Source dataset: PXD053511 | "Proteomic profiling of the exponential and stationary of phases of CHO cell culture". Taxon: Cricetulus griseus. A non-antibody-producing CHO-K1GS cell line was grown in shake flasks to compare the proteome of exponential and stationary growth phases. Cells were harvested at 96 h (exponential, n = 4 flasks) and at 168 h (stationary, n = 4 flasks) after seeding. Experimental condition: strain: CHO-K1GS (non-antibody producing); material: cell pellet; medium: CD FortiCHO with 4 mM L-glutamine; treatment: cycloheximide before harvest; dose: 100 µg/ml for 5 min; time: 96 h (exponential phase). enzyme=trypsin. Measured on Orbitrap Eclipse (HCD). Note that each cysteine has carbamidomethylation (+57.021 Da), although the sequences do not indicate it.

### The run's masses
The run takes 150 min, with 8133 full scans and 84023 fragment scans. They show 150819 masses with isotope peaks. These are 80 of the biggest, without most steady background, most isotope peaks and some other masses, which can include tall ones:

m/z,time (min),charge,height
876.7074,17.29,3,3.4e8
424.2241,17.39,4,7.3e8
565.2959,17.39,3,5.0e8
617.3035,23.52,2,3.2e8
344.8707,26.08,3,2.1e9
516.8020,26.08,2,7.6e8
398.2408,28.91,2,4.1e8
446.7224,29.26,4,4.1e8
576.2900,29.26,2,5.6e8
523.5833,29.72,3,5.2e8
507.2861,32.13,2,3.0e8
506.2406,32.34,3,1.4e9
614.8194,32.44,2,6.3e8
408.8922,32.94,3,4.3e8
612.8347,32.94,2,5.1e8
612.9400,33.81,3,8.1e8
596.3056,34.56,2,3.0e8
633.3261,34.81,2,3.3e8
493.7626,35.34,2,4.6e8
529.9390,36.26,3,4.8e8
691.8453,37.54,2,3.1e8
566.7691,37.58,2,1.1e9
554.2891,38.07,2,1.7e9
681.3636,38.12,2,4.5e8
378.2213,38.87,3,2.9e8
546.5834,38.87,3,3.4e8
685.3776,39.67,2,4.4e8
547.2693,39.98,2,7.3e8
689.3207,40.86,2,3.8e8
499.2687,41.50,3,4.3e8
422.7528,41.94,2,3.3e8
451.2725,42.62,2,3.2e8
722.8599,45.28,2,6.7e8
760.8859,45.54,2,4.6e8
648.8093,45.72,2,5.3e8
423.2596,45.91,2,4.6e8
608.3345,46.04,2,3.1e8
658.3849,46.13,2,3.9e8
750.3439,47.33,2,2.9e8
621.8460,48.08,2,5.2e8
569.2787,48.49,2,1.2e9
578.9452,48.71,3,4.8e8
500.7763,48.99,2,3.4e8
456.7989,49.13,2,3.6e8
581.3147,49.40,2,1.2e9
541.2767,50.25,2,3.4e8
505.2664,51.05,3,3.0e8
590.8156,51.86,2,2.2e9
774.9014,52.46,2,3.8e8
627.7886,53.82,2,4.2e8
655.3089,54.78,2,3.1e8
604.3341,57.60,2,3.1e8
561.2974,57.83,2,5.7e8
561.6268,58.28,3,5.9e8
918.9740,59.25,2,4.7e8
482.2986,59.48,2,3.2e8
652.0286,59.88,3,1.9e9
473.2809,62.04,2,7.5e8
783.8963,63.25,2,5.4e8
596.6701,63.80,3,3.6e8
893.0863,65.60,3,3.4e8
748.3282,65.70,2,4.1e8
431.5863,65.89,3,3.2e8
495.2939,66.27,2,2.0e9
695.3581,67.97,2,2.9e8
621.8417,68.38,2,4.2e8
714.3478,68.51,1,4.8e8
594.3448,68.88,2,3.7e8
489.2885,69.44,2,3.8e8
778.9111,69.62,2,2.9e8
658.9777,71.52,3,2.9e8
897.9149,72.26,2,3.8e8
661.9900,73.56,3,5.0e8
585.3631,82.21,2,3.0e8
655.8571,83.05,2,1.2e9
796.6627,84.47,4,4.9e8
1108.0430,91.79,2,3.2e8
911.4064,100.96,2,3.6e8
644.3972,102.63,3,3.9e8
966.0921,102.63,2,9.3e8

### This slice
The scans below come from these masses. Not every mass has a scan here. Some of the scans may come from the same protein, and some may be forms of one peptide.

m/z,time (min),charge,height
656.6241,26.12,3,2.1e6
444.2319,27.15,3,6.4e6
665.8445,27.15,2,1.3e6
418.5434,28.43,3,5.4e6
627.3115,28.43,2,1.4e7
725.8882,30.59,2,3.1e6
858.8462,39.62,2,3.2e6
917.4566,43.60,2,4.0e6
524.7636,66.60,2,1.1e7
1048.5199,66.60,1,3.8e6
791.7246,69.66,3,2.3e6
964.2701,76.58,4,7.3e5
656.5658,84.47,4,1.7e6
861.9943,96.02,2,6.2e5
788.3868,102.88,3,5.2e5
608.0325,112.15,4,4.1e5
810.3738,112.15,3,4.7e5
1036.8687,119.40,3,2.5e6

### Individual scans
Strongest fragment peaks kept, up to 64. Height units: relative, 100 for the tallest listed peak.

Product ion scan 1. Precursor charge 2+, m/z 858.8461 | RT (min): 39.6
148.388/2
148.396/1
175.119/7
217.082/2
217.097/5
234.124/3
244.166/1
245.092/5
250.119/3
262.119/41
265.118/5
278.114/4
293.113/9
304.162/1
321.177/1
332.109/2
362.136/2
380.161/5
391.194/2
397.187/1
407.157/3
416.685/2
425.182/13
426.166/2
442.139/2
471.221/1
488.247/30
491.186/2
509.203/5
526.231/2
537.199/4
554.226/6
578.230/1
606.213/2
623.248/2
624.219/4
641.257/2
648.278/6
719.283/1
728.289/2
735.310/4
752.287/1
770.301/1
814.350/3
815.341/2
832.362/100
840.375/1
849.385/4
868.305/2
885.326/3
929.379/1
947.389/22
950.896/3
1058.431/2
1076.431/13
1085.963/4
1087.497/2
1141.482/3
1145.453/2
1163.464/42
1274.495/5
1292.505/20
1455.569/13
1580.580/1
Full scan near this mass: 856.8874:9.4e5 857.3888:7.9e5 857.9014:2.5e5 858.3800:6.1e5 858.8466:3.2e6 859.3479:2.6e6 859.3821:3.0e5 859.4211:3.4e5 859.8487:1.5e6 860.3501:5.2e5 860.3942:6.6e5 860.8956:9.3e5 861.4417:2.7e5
Peptide: FNYESEDPSCPSER, confident
Protein: Anoctamin (Ano6, A0A8C2QCZ7)
Annotated peaks:
m/z 175.12: y1
m/z 217.08: int ES
m/z 234.12: a2
m/z 245.09: b2-NH3
m/z 250.12: int NY-CO
m/z 262.12: b2
m/z 265.12: int YE-CO
m/z 278.11: int NY
m/z 293.11: int YE
m/z 304.16: y2
m/z 332.11: int SED
m/z 391.19: y3
m/z 397.19: a3
m/z 407.16: int NYE
m/z 416.69: y7(2+)
m/z 425.18: b3
m/z 471.22: y4-NH3
m/z 488.25: y4
m/z 526.23: a4
m/z 537.20: b4-NH3
m/z 554.23: b4
m/z 623.25: b5-H2O
m/z 641.26: b5
m/z 648.28: y5
m/z 719.28: y12-H2O(2+)
m/z 728.29: y12(2+)
m/z 735.31: y6
m/z 752.29: b6-H2O
m/z 770.30: b6
m/z 814.35: y7-H2O
m/z 815.34: y7-NH3
m/z 832.36: y7
m/z 868.31: b7-NH3
m/z 885.33: b7
m/z 929.38: y8-H2O
m/z 947.39: y8
m/z 1058.43: y9-H2O
m/z 1076.43: y9
m/z 1145.45: y10-H2O
m/z 1163.46: y10
m/z 1274.50: y11-H2O
m/z 1292.51: y11
m/z 1455.57: y12

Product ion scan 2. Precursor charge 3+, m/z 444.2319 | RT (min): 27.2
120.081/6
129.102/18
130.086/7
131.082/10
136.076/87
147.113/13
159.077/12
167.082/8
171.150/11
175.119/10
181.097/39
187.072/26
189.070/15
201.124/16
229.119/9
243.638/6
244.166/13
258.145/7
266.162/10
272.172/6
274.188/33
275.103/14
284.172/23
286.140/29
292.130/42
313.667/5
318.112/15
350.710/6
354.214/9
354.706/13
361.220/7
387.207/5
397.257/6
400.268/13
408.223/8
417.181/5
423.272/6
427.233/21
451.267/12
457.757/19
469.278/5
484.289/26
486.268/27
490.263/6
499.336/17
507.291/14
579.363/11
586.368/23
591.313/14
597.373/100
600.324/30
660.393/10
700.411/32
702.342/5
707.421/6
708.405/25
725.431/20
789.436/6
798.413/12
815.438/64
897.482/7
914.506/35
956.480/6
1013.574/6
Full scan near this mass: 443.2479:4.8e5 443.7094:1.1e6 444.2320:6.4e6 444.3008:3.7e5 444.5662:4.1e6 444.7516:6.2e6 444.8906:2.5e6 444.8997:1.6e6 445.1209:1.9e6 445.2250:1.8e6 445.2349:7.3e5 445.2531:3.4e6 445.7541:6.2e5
Peptide: MGEVVDNSVRPK, confident
Protein: Anoctamin (Ano6, A0A8C2QCZ7)
Annotated peaks:
m/z 129.10: y1-H2O
m/z 130.09: y1-NH3
m/z 147.11: y1
m/z 189.07: b2
m/z 244.17: y2
m/z 286.14: int GEV
m/z 318.11: b3
m/z 350.71: y6(2+)
m/z 400.27: y3
m/z 408.22: y7(2+)
m/z 417.18: b4
m/z 457.76: y8(2+)
m/z 499.34: y4
m/z 507.29: y9(2+)
m/z 586.37: y5
m/z 591.31: y11-H2O(2+)
m/z 600.32: y11(2+)
m/z 700.41: y6
m/z 798.41: y7-NH3
m/z 815.44: y7
m/z 897.48: y8-NH3
m/z 914.51: y8
m/z 1013.57: y9
Looks chimeric with: YQLSIHK/2 at m/z 444.75, with y2 284.17, b2 292.13, y3 397.26, y4 484.29, y5 597.37, y6 725.43

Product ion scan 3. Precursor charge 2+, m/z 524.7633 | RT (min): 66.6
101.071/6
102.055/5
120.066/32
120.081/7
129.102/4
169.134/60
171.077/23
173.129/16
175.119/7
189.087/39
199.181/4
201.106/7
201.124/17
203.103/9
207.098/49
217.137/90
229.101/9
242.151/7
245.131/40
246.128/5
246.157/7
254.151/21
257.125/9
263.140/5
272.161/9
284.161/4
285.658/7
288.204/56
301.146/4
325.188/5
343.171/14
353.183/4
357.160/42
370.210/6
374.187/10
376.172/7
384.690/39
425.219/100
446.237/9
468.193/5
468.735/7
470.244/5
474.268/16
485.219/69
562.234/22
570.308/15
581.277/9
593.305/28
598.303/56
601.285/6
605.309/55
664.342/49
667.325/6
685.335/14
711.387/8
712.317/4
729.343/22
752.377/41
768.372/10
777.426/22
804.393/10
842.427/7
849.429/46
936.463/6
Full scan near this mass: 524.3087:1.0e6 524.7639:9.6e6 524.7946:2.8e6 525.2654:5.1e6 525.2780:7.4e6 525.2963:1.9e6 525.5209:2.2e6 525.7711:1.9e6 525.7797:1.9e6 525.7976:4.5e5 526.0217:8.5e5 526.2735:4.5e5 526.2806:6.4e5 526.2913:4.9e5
Peptide: LMPMQQIST, confident
Protein: Succinyl-CoA:3-ketoacid-coenzyme A transferase (Oxct1, G3HHF3)
Annotated peaks:
m/z 101.07: imm(Q)
m/z 102.06: y1-H2O
m/z 120.07: y1
m/z 189.09: y2-H2O
m/z 207.10: y2
m/z 217.14: a2
m/z 245.13: b2
m/z 357.16: int PMQ
m/z 370.21: int QQI
m/z 485.22: int PMQQ
m/z 598.30: int PMQQI
m/z 601.29: b5
m/z 685.34: int PMQQIS
m/z 712.32: b6-NH3
m/z 729.34: b6
m/z 804.39: y7
m/z 842.43: b7
Looks chimeric with: LSPFMADIR/2 at m/z 525.28, with y1 175.12, b2 201.12, y2 288.20, y4 474.27, y5 605.31, y6 752.38, y7 849.43, y8 936.46

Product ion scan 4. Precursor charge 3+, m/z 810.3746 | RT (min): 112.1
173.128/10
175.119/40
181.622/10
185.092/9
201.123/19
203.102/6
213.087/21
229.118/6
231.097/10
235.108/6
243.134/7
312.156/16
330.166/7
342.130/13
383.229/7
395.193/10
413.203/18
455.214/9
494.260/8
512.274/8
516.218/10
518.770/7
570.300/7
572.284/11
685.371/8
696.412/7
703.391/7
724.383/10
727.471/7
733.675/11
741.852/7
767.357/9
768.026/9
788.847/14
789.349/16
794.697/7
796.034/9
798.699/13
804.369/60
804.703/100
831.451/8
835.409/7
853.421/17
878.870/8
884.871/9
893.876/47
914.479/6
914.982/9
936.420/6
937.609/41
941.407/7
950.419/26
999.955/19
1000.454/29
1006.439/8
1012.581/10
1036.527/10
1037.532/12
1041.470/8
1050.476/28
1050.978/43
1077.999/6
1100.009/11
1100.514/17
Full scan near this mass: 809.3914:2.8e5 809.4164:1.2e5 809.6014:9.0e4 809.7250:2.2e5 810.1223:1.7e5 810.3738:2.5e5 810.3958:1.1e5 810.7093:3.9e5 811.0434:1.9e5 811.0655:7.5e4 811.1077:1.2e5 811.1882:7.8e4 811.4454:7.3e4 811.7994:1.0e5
Peptide: ETVTVLPGASFFSSDESFAMIR plus a calcium ion in place of two protons (+37.947 Da), site not determined, possible
Protein: Succinyl-CoA:3-ketoacid-coenzyme A transferase (Oxct1, G3HHF3), if the peptide is right
Annotated peaks:
m/z 173.13: int TV-CO
m/z 175.12: y1
m/z 201.12: int TV
m/z 203.10: a2
m/z 213.09: b2-H2O
m/z 231.10: b2
m/z 235.11: int SF
m/z 312.16: b3-H2O
m/z 330.17: b3
m/z 413.20: b4-H2O
m/z 512.27: b5-H2O
m/z 724.38: y6
m/z 733.68: y20(3+)
m/z 767.36: y21(3+)
m/z 804.37: precursor-H2O(3+)
m/z 804.70: precursor-NH3(3+)
m/z 835.41: y7-H2O
m/z 853.42: y7
m/z 884.87: y16-H2O(2+)
m/z 893.88: y16(2+)
m/z 941.41: y17-H2O(2+)
m/z 950.42: y17(2+)
m/z 999.96: y18(2+)
m/z 1000.45: y18(2+) isotope
m/z 1041.47: y19-H2O(2+)
m/z 1050.48: y19(2+)
m/z 1050.98: y19(2+) isotope
m/z 1100.01: y20(2+)
m/z 1100.51: y20(2+) isotope

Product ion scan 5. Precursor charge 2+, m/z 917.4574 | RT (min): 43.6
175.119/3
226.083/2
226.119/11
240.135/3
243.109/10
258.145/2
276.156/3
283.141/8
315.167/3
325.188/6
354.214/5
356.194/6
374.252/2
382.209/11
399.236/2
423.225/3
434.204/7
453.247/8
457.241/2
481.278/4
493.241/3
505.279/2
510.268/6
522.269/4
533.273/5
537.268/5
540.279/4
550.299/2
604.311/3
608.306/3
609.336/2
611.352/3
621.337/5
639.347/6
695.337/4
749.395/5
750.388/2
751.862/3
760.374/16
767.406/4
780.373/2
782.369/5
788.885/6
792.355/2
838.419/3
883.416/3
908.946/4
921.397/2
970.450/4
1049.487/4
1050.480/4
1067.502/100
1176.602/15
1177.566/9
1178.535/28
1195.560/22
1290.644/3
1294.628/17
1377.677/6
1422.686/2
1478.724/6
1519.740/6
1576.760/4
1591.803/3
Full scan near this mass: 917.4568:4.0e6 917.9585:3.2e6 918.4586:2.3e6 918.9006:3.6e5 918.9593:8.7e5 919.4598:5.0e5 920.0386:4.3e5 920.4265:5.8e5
Peptide: ASVGPQVQPSTSSANFEK, confident
Protein: Zinc finger protein 830 (Znf830, A0A8C2LH16)
Annotated peaks:
m/z 226.12: int PQ
m/z 240.14: b3-H2O
m/z 258.15: b3
m/z 276.16: y2
m/z 283.14: int GPQ
m/z 315.17: b4
m/z 325.19: int PQV
m/z 356.19: int QVQ
m/z 382.21: int VGPQ
m/z 423.23: y3
m/z 453.25: int PQVQ
m/z 522.27: b6-H2O
m/z 537.27: y4
m/z 540.28: b6
m/z 550.30: int PQVQP
m/z 608.31: y5
m/z 611.35: a7
m/z 621.34: b7-H2O
m/z 639.35: b7
m/z 695.34: y6
m/z 749.40: b8-H2O
m/z 751.86: y14-NH3(2+)
m/z 760.37: y14(2+)
m/z 767.41: b8
m/z 780.37: y15-NH3(2+)
m/z 782.37: y7
m/z 788.89: y15(2+)
m/z 838.42: y16(2+)
m/z 883.42: y8
m/z 908.95: precursor-NH3(2+)
m/z 970.45: y9
m/z 1049.49: y10-H2O
m/z 1050.48: y10-NH3
m/z 1067.50: y10
m/z 1178.54: y11-NH3
m/z 1195.56: y11
m/z 1294.63: y12
m/z 1422.69: y13
m/z 1519.74: y14
m/z 1576.76: y15

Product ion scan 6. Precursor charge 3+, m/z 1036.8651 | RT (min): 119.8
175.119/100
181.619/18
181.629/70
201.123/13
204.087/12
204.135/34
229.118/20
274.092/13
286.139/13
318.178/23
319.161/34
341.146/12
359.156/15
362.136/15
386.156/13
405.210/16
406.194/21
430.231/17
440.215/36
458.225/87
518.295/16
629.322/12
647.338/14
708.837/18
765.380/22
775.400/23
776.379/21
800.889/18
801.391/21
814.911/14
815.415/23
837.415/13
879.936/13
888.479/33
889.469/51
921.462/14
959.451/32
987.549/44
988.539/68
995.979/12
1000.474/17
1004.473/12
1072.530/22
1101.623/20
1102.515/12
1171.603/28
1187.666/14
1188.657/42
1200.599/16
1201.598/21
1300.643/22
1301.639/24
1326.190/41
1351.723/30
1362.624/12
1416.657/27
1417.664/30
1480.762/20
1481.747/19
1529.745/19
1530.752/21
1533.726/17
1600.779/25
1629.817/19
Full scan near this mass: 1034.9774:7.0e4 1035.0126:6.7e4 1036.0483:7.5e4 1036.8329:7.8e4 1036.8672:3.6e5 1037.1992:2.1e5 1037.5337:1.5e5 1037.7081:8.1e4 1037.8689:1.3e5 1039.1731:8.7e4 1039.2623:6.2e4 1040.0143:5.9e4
Peptide: no reliable match
Part of the spectrum fits: VGETAPPNAYTVTDLVEYSIVIEQLSNGK/3 at m/z 1036.53, with y2 204.14, b3 286.14, y3 318.18, y4 405.21, b5 458.23, y5 518.30, b9 837.42, y8 888.48, y9 987.55, b10 1000.47, y11 1187.67, b13 1301.64, b14 1416.66, b15 1529.75

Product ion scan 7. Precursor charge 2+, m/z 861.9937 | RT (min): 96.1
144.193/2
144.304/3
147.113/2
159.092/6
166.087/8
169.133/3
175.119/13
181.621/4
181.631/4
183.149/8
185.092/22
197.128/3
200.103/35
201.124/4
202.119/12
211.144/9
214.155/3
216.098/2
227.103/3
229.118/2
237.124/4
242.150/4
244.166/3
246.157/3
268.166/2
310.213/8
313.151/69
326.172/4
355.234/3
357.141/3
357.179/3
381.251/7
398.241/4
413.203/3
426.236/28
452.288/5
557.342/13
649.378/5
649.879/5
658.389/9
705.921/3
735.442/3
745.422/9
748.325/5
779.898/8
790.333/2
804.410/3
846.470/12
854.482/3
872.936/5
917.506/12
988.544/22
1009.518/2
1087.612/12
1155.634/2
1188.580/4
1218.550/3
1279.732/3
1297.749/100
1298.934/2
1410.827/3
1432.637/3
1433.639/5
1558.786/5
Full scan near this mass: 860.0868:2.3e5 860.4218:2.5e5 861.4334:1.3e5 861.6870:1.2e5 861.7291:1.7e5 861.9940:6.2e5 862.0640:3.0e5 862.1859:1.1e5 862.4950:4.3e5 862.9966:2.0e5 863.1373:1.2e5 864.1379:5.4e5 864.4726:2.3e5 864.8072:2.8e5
Peptide: (+42.01)-AAQIPIVAATSTPTIAR, confident
Protein: INO80 complex subunit C (Ino80c, A0A8C2N8R8)
Annotated peaks:
m/z 175.12: y1
m/z 183.15: int IP-CO
m/z 185.09: b2
m/z 200.10: int AQ
m/z 211.14: int IP
m/z 214.16: int QI-CO
m/z 242.15: int QI
m/z 246.16: y2
m/z 310.21: int PIV
m/z 313.15: b3
m/z 355.23: int IVAA
m/z 381.25: int PIVA
m/z 398.24: a4
m/z 426.24: b4
m/z 452.29: int QIPI
m/z 557.34: y5
m/z 649.38: y13(2+)
m/z 649.88: y13(2+) isotope
m/z 658.39: y6
m/z 705.92: y14(2+)
m/z 735.44: b7
m/z 745.42: y7
m/z 846.47: y8
m/z 917.51: y9
m/z 988.54: y10
m/z 1087.61: y11
m/z 1279.73: y13-H2O
m/z 1297.75: y13
m/z 1410.83: y14

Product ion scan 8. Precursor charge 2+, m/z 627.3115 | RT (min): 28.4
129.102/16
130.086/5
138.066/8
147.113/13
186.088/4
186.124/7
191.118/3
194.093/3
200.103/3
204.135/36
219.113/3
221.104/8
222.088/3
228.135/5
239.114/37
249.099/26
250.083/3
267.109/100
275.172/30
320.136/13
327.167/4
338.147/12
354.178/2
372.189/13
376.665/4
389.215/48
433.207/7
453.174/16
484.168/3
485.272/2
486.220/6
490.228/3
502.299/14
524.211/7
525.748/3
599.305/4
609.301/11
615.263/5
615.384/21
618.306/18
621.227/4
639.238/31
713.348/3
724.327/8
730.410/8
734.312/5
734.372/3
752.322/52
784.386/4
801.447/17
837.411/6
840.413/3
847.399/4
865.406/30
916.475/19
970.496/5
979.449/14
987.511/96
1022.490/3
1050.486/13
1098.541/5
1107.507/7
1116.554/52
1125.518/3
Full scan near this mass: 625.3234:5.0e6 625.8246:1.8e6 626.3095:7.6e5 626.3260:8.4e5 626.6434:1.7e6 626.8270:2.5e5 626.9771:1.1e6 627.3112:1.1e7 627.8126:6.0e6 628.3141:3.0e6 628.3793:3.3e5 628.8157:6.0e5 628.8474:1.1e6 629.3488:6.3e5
Peptide: HEADADLINAGK, confident
Protein: Succinyl-CoA:3-ketoacid-coenzyme A transferase (Oxct1, G3HHF3)
Annotated peaks:
m/z 129.10: y1-H2O
m/z 130.09: y1-NH3
m/z 147.11: y1
m/z 186.09: int NA
m/z 186.12: y2-H2O
m/z 204.14: y2
m/z 228.14: int IN
m/z 239.11: a2
m/z 249.10: b2-H2O
m/z 267.11: b2
m/z 275.17: y3
m/z 320.14: b3-H2O
m/z 338.15: b3
m/z 372.19: y4-NH3
m/z 376.67: b7(2+)
m/z 389.22: y4
m/z 433.21: b8(2+)
m/z 453.17: b4
m/z 485.27: y5-NH3
m/z 490.23: b9(2+)
m/z 502.30: y5
m/z 524.21: b5
m/z 525.75: b10(2+)
m/z 615.38: y6
m/z 618.31: precursor-H2O(2+)
m/z 621.23: b6-H2O
m/z 639.24: b6
m/z 724.33: a7
m/z 730.41: y7
m/z 734.31: b7-H2O
m/z 752.32: b7
m/z 801.45: y8
m/z 837.41: a8
m/z 847.40: b8-H2O
m/z 865.41: b8
m/z 916.48: y9
m/z 979.45: b9
m/z 987.51: y10
m/z 1022.49: a10
m/z 1050.49: b10
m/z 1098.54: y11-H2O
m/z 1107.51: b11
m/z 1116.55: y11

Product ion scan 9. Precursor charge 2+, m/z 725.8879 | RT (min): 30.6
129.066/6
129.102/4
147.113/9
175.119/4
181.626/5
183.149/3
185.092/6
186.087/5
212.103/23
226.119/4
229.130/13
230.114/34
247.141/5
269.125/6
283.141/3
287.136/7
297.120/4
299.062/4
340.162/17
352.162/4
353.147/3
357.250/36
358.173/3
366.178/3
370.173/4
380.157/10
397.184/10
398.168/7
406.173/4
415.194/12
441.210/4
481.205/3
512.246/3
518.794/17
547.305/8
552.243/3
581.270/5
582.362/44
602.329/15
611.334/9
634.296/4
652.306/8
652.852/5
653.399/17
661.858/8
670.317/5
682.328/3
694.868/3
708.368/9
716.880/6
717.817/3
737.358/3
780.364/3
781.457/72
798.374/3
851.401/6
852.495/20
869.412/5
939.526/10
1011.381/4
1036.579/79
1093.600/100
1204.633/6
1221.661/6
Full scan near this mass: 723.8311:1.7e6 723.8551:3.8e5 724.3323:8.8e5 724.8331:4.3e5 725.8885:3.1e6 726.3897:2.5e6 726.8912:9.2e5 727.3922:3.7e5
Peptide: GATQGPSAGAAPQPIK, confident
Protein: Zinc finger protein 830 (Znf830, A0A8C2LH16)
Annotated peaks:
m/z 129.07: b2
m/z 129.10: y1-H2O
m/z 147.11: y1
m/z 185.09: int PS
m/z 186.09: int QG
m/z 212.10: b3-H2O
m/z 226.12: int PQ
m/z 230.11: b3
m/z 269.13: int TQG-H2O
m/z 283.14: int QGP
m/z 287.14: int TQG
m/z 340.16: b4-H2O
m/z 357.25: y3
m/z 358.17: b4
m/z 370.17: int QGPS
m/z 397.18: b5-H2O
m/z 398.17: b5-NH3
m/z 415.19: b5
m/z 512.25: b6
m/z 518.79: y11(2+)
m/z 547.31: y12(2+)
m/z 581.27: b7-H2O
m/z 582.36: y5
m/z 602.33: y13-H2O(2+)
m/z 611.33: y13(2+)
m/z 652.31: b8-H2O
m/z 652.85: y14-H2O(2+)
m/z 653.40: y6
m/z 661.86: y14(2+)
m/z 670.32: b8
m/z 716.88: precursor-H2O(2+)
m/z 780.36: b10-H2O
m/z 781.46: y8
m/z 798.37: b10
m/z 851.40: b11-H2O
m/z 852.50: y9
m/z 869.41: b11
m/z 939.53: y10
m/z 1036.58: y11
m/z 1093.60: y12
m/z 1204.63: y13-NH3
m/z 1221.66: y13

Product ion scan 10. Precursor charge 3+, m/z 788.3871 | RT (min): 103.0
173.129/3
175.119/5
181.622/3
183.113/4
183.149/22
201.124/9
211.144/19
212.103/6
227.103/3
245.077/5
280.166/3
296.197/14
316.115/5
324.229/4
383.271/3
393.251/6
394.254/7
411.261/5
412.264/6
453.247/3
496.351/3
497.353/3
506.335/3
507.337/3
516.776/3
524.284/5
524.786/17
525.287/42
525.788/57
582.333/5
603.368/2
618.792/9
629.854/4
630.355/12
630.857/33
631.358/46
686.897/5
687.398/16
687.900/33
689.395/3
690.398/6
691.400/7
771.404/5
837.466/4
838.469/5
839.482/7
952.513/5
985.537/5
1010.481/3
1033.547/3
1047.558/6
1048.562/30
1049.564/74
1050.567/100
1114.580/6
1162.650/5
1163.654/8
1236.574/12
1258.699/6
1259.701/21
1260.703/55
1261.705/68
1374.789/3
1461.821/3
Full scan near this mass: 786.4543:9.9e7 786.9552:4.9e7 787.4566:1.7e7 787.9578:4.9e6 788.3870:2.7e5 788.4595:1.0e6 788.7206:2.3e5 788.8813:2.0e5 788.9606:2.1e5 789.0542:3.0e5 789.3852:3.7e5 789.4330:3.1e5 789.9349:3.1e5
Peptide: no peptide assigned

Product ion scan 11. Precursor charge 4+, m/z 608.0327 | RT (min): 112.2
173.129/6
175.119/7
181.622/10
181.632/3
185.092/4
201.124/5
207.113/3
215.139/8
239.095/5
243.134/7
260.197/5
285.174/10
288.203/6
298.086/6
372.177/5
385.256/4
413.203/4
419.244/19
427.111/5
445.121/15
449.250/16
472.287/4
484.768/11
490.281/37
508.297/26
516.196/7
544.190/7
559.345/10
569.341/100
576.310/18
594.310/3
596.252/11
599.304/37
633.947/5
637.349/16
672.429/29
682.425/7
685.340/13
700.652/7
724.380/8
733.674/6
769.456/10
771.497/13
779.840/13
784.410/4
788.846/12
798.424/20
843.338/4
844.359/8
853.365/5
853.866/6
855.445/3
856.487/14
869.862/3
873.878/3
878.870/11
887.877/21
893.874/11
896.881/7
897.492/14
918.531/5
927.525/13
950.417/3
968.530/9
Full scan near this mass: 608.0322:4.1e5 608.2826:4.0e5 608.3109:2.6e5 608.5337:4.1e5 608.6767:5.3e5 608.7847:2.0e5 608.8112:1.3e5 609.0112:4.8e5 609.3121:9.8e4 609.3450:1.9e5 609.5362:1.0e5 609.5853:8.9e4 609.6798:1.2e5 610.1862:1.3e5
Peptide: ETVTVLPGASFFSSDESFAMIR + a calcium ion in place of two protons (+37.947 Da) (site open), possible
Protein: Succinyl-CoA:3-ketoacid-coenzyme A transferase (Oxct1, G3HHF3), if the peptide is right
Annotated peaks:
m/z 175.12: y1
m/z 288.20: y2
m/z 413.20: b4-H2O
m/z 419.24: y3
m/z 490.28: y4
m/z 637.35: y5
m/z 724.38: y6
m/z 893.87: y16(2+)
m/z 950.42: y17(2+)

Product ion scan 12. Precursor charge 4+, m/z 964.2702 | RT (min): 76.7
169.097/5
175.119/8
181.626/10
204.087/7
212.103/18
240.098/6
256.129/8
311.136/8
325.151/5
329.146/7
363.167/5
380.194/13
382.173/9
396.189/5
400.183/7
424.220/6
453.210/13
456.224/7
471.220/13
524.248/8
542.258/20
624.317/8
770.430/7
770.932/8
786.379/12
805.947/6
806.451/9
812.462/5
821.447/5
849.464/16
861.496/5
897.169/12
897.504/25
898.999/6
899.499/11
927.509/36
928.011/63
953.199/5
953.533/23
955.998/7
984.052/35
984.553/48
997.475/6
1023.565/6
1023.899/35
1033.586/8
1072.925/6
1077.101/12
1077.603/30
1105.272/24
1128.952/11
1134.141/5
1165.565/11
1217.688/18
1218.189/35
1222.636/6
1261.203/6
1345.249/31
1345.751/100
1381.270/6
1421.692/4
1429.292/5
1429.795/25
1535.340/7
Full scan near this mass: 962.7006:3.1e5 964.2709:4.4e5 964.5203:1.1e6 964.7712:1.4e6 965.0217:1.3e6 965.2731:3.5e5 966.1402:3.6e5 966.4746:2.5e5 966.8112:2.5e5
Peptide: EQAAAAPFPNPAPASPAISVIGVSAGGHTLGRPPPAQVPR, probable
Protein: Transcription factor E3 isoform X1 (Tfe3, A0A9J7JT36)
Annotated peaks:
m/z 175.12: y1
m/z 240.10: b2-H2O
m/z 256.13: int PAS
m/z 311.14: b3-H2O
m/z 329.15: b3
m/z 380.19: int PNPA
m/z 382.17: b4-H2O
m/z 400.18: b4
m/z 424.22: int PAPAS
m/z 453.21: b5-H2O
m/z 456.22: int PFPN
m/z 471.22: b5
m/z 524.25: b6-H2O
m/z 542.26: b6
m/z 624.32: int PFPNPA
m/z 770.43: y15(2+)
m/z 770.93: y15(2+) isotope
m/z 786.38: b8
m/z 805.95: y16(2+)
m/z 806.45: y16(2+) isotope
m/z 849.46: y17(2+)
m/z 861.50: y8
m/z 897.17: y28(3+)
m/z 897.50: y28(3+) isotope
m/z 899.00: y18(2+)
m/z 899.50: y18(2+) isotope
m/z 927.51: y19(2+)
m/z 928.01: y19(2+) isotope
m/z 953.20: y30(3+)
m/z 984.05: y20(2+)
m/z 984.55: y20(2+) isotope
m/z 997.48: b10
m/z 1023.57: y32(3+)
m/z 1033.59: y21(2+)
m/z 1077.10: y22(2+)
m/z 1077.60: y22(2+) isotope
m/z 1165.57: b12
m/z 1217.69: y25(2+)
m/z 1218.19: y25(2+) isotope
m/z 1261.20: y26(2+)
m/z 1345.25: y28(2+)
m/z 1429.29: y30(2+)

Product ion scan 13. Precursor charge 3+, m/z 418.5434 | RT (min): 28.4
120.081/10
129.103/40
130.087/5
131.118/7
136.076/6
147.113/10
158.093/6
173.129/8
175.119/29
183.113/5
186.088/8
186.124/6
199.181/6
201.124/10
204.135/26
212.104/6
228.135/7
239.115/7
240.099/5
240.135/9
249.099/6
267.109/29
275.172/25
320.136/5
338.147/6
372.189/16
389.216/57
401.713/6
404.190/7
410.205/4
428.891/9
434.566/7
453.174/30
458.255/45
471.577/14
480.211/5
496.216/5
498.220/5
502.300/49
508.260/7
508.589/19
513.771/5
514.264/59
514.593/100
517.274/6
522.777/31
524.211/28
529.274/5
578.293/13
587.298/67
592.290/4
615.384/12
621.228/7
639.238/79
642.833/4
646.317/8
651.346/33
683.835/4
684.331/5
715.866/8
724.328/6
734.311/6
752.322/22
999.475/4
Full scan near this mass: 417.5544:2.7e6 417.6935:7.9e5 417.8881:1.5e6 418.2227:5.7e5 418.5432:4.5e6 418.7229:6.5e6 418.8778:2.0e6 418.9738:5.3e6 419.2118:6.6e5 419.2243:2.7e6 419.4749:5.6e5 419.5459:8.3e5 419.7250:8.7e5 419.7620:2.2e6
The same neutral mass as scan 8, in a different charge state and at about the same time. Recurring here: scan 8's b6, b7, y1, y2, y3, y4, y5 and y6.
Peptide: HEADADLINAGK, confident
Protein: Succinyl-CoA:3-ketoacid-coenzyme A transferase (Oxct1, G3HHF3)
Annotated peaks:
m/z 129.10: y1-H2O
m/z 130.09: y1-NH3
m/z 147.11: y1
m/z 186.12: y2-H2O
m/z 204.14: y2
m/z 239.12: a2
m/z 249.10: b2-H2O
m/z 267.11: b2
m/z 275.17: y3
m/z 320.14: b3-H2O
m/z 338.15: b3
m/z 372.19: y4-NH3
m/z 389.22: y4
m/z 453.17: b4
m/z 496.22: a5
m/z 502.30: y5
m/z 524.21: b5
m/z 615.38: y6
m/z 621.23: b6-H2O
m/z 639.24: b6
m/z 724.33: a7
m/z 734.31: b7-H2O
m/z 752.32: b7

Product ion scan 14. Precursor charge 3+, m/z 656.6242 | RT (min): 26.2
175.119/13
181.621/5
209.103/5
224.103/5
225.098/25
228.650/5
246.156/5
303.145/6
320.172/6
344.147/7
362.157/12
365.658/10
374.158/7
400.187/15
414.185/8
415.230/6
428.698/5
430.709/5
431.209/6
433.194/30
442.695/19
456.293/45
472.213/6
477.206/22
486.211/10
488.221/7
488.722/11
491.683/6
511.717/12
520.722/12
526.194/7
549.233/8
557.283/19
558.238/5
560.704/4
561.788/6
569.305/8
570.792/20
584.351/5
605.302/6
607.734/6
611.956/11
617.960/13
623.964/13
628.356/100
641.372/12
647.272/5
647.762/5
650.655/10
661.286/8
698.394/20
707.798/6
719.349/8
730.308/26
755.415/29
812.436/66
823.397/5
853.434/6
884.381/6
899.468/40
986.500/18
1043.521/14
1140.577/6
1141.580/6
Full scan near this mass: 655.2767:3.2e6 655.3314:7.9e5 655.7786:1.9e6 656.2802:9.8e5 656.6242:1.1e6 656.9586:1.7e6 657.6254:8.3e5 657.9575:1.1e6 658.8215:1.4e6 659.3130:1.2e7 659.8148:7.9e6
Peptide: unassigned

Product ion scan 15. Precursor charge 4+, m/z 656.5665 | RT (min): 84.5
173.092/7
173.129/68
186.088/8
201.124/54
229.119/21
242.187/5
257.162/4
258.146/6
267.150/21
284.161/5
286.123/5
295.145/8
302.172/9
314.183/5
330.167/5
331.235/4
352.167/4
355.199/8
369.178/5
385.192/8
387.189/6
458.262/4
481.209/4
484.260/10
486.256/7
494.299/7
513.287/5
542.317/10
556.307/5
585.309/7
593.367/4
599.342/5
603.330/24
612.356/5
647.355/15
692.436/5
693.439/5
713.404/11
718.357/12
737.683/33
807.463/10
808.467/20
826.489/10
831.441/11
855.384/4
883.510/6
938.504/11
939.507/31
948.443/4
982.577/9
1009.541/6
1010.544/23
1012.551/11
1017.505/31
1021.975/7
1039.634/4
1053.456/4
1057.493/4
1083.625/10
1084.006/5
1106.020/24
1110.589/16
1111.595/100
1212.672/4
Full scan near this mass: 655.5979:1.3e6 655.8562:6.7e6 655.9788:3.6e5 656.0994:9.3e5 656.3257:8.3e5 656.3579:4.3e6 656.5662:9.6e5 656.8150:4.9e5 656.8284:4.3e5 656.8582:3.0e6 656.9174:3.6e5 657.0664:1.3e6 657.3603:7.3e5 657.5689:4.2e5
Peptide: AGGAGVPAFYTSTGYGTLVQEGGSPIK and a calcium ion in place of two protons (+37.947 Da), position not fixed by the fragments, unlikely
Protein: Succinyl-CoA:3-ketoacid-coenzyme A transferase (Oxct1, G3HHF3), if the peptide is right
Annotated peaks:
m/z 186.09: b3
m/z 242.19: y2-H2O
m/z 948.44: y18(2+)
m/z 1021.98: y19(2+)
m/z 1057.49: y20(2+)
m/z 1106.02: y21(2+)

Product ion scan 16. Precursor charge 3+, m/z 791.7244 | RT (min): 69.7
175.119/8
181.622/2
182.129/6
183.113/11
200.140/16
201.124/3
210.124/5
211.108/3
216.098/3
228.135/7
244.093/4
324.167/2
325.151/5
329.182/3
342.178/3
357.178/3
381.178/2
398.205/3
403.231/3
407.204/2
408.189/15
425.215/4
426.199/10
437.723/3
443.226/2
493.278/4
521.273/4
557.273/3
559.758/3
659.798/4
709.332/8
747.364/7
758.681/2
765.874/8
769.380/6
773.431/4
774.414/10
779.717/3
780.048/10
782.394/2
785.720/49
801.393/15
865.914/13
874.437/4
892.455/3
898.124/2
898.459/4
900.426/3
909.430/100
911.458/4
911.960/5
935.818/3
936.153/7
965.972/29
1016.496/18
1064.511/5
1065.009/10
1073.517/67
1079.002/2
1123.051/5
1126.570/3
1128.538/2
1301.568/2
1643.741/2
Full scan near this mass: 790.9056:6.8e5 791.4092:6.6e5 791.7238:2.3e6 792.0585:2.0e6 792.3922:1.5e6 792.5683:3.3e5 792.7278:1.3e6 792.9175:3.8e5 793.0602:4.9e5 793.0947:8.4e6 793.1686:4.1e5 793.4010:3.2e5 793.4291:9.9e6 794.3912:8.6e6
Peptide: QVNTISEAIVAEEDEEGRLDR, confident
Protein: Zinc finger protein 830 (Znf830, A0A8C2LH16)
Annotated peaks:
m/z 175.12: y1
m/z 183.11: int IS-H2O
m/z 200.14: a2
m/z 201.12: int IS
m/z 210.12: b2-H2O
m/z 211.11: b2-NH3
m/z 216.10: int NT
m/z 228.14: b2
m/z 324.17: b3-H2O
m/z 325.15: b3-NH3
m/z 329.18: int NTI
m/z 342.18: b3
m/z 403.23: y3
m/z 425.22: b4-H2O
m/z 426.20: b4-NH3
m/z 437.72: y7(2+)
m/z 443.23: b4
m/z 559.76: y9(2+)
m/z 659.80: y11(2+)
m/z 709.33: y12(2+)
m/z 765.87: y13(2+)
m/z 785.72: precursor-H2O(3+)
m/z 801.39: y14(2+)
m/z 865.91: y15(2+)
m/z 874.44: y7
m/z 900.43: y16-H2O(2+)
m/z 909.43: y16(2+)
m/z 965.97: y17(2+)
m/z 1016.50: y18(2+)
m/z 1064.51: y19-H2O(2+)
m/z 1065.01: y19-NH3(2+)
m/z 1073.52: y19(2+)
m/z 1123.05: y20(2+)
m/z 1301.57: y11-NH3

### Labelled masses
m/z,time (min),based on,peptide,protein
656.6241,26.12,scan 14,unlabelled,-
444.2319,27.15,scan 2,MGEVVDNSVRPK,Ano6
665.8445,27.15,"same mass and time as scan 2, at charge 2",MGEVVDNSVRPK,Ano6
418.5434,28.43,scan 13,HEADADLINAGK,Oxct1
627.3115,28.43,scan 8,HEADADLINAGK,Oxct1
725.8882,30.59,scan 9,GATQGPSAGAAPQPIK,Znf830
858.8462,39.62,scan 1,FNYESEDPSCPSER,Ano6
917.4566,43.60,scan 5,ASVGPQVQPSTSSANFEK,Znf830
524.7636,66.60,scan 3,LMPMQQIST,Oxct1
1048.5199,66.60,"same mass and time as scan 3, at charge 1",LMPMQQIST,Oxct1
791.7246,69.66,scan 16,QVNTISEAIVAEEDEEGRLDR,Znf830
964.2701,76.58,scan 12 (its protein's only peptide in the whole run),EQAAAAPFPNPAPASPAISVIGVSAGGHTLGRPPPAQVPR,Tfe3 (rests on one peptide)
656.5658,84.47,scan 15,"AGGAGVPAFYTSTGYGTLVQEGGSPIK, carrying a calcium ion in place of two protons (+37.947 Da) at an undetermined site (only a guess)","Oxct1, if the peptide is right"
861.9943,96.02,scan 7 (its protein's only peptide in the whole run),(+42.01)-AAQIPIVAATSTPTIAR,Ino80c (rests on one peptide)
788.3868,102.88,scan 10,unlabelled,-
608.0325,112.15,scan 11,"ETVTVLPGASFFSSDESFAMIR, carrying a calcium ion in place of two protons (+37.947 Da) at an undetermined site (only a guess)","Oxct1, if the peptide is right"
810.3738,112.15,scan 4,"ETVTVLPGASFFSSDESFAMIR, carrying a calcium ion in place of two protons (+37.947 Da) at an undetermined site (only a guess)","Oxct1, if the peptide is right"
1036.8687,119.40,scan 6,unlabelled,-

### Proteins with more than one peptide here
- Scans 1 and 2: 2 peptides of Anoctamin (Ano6, A0A8C2QCZ7). These scans cover residues 274-287 and 919-930 of its 932 residues.
- Scans 3, 8 and 13: 2 peptides of Succinyl-CoA:3-ketoacid-coenzyme A transferase (Oxct1, G3HHF3). These scans cover residues 357-368 and 512-520 of its 520 residues. Scans 4, 11 and 15 may belong here too.
- Scans 5, 9 and 16: 3 peptides of Zinc finger protein 830 (Znf830, A0A8C2LH16). These scans cover residues 87-102, 118-135 and 280-300 of its 369 residues.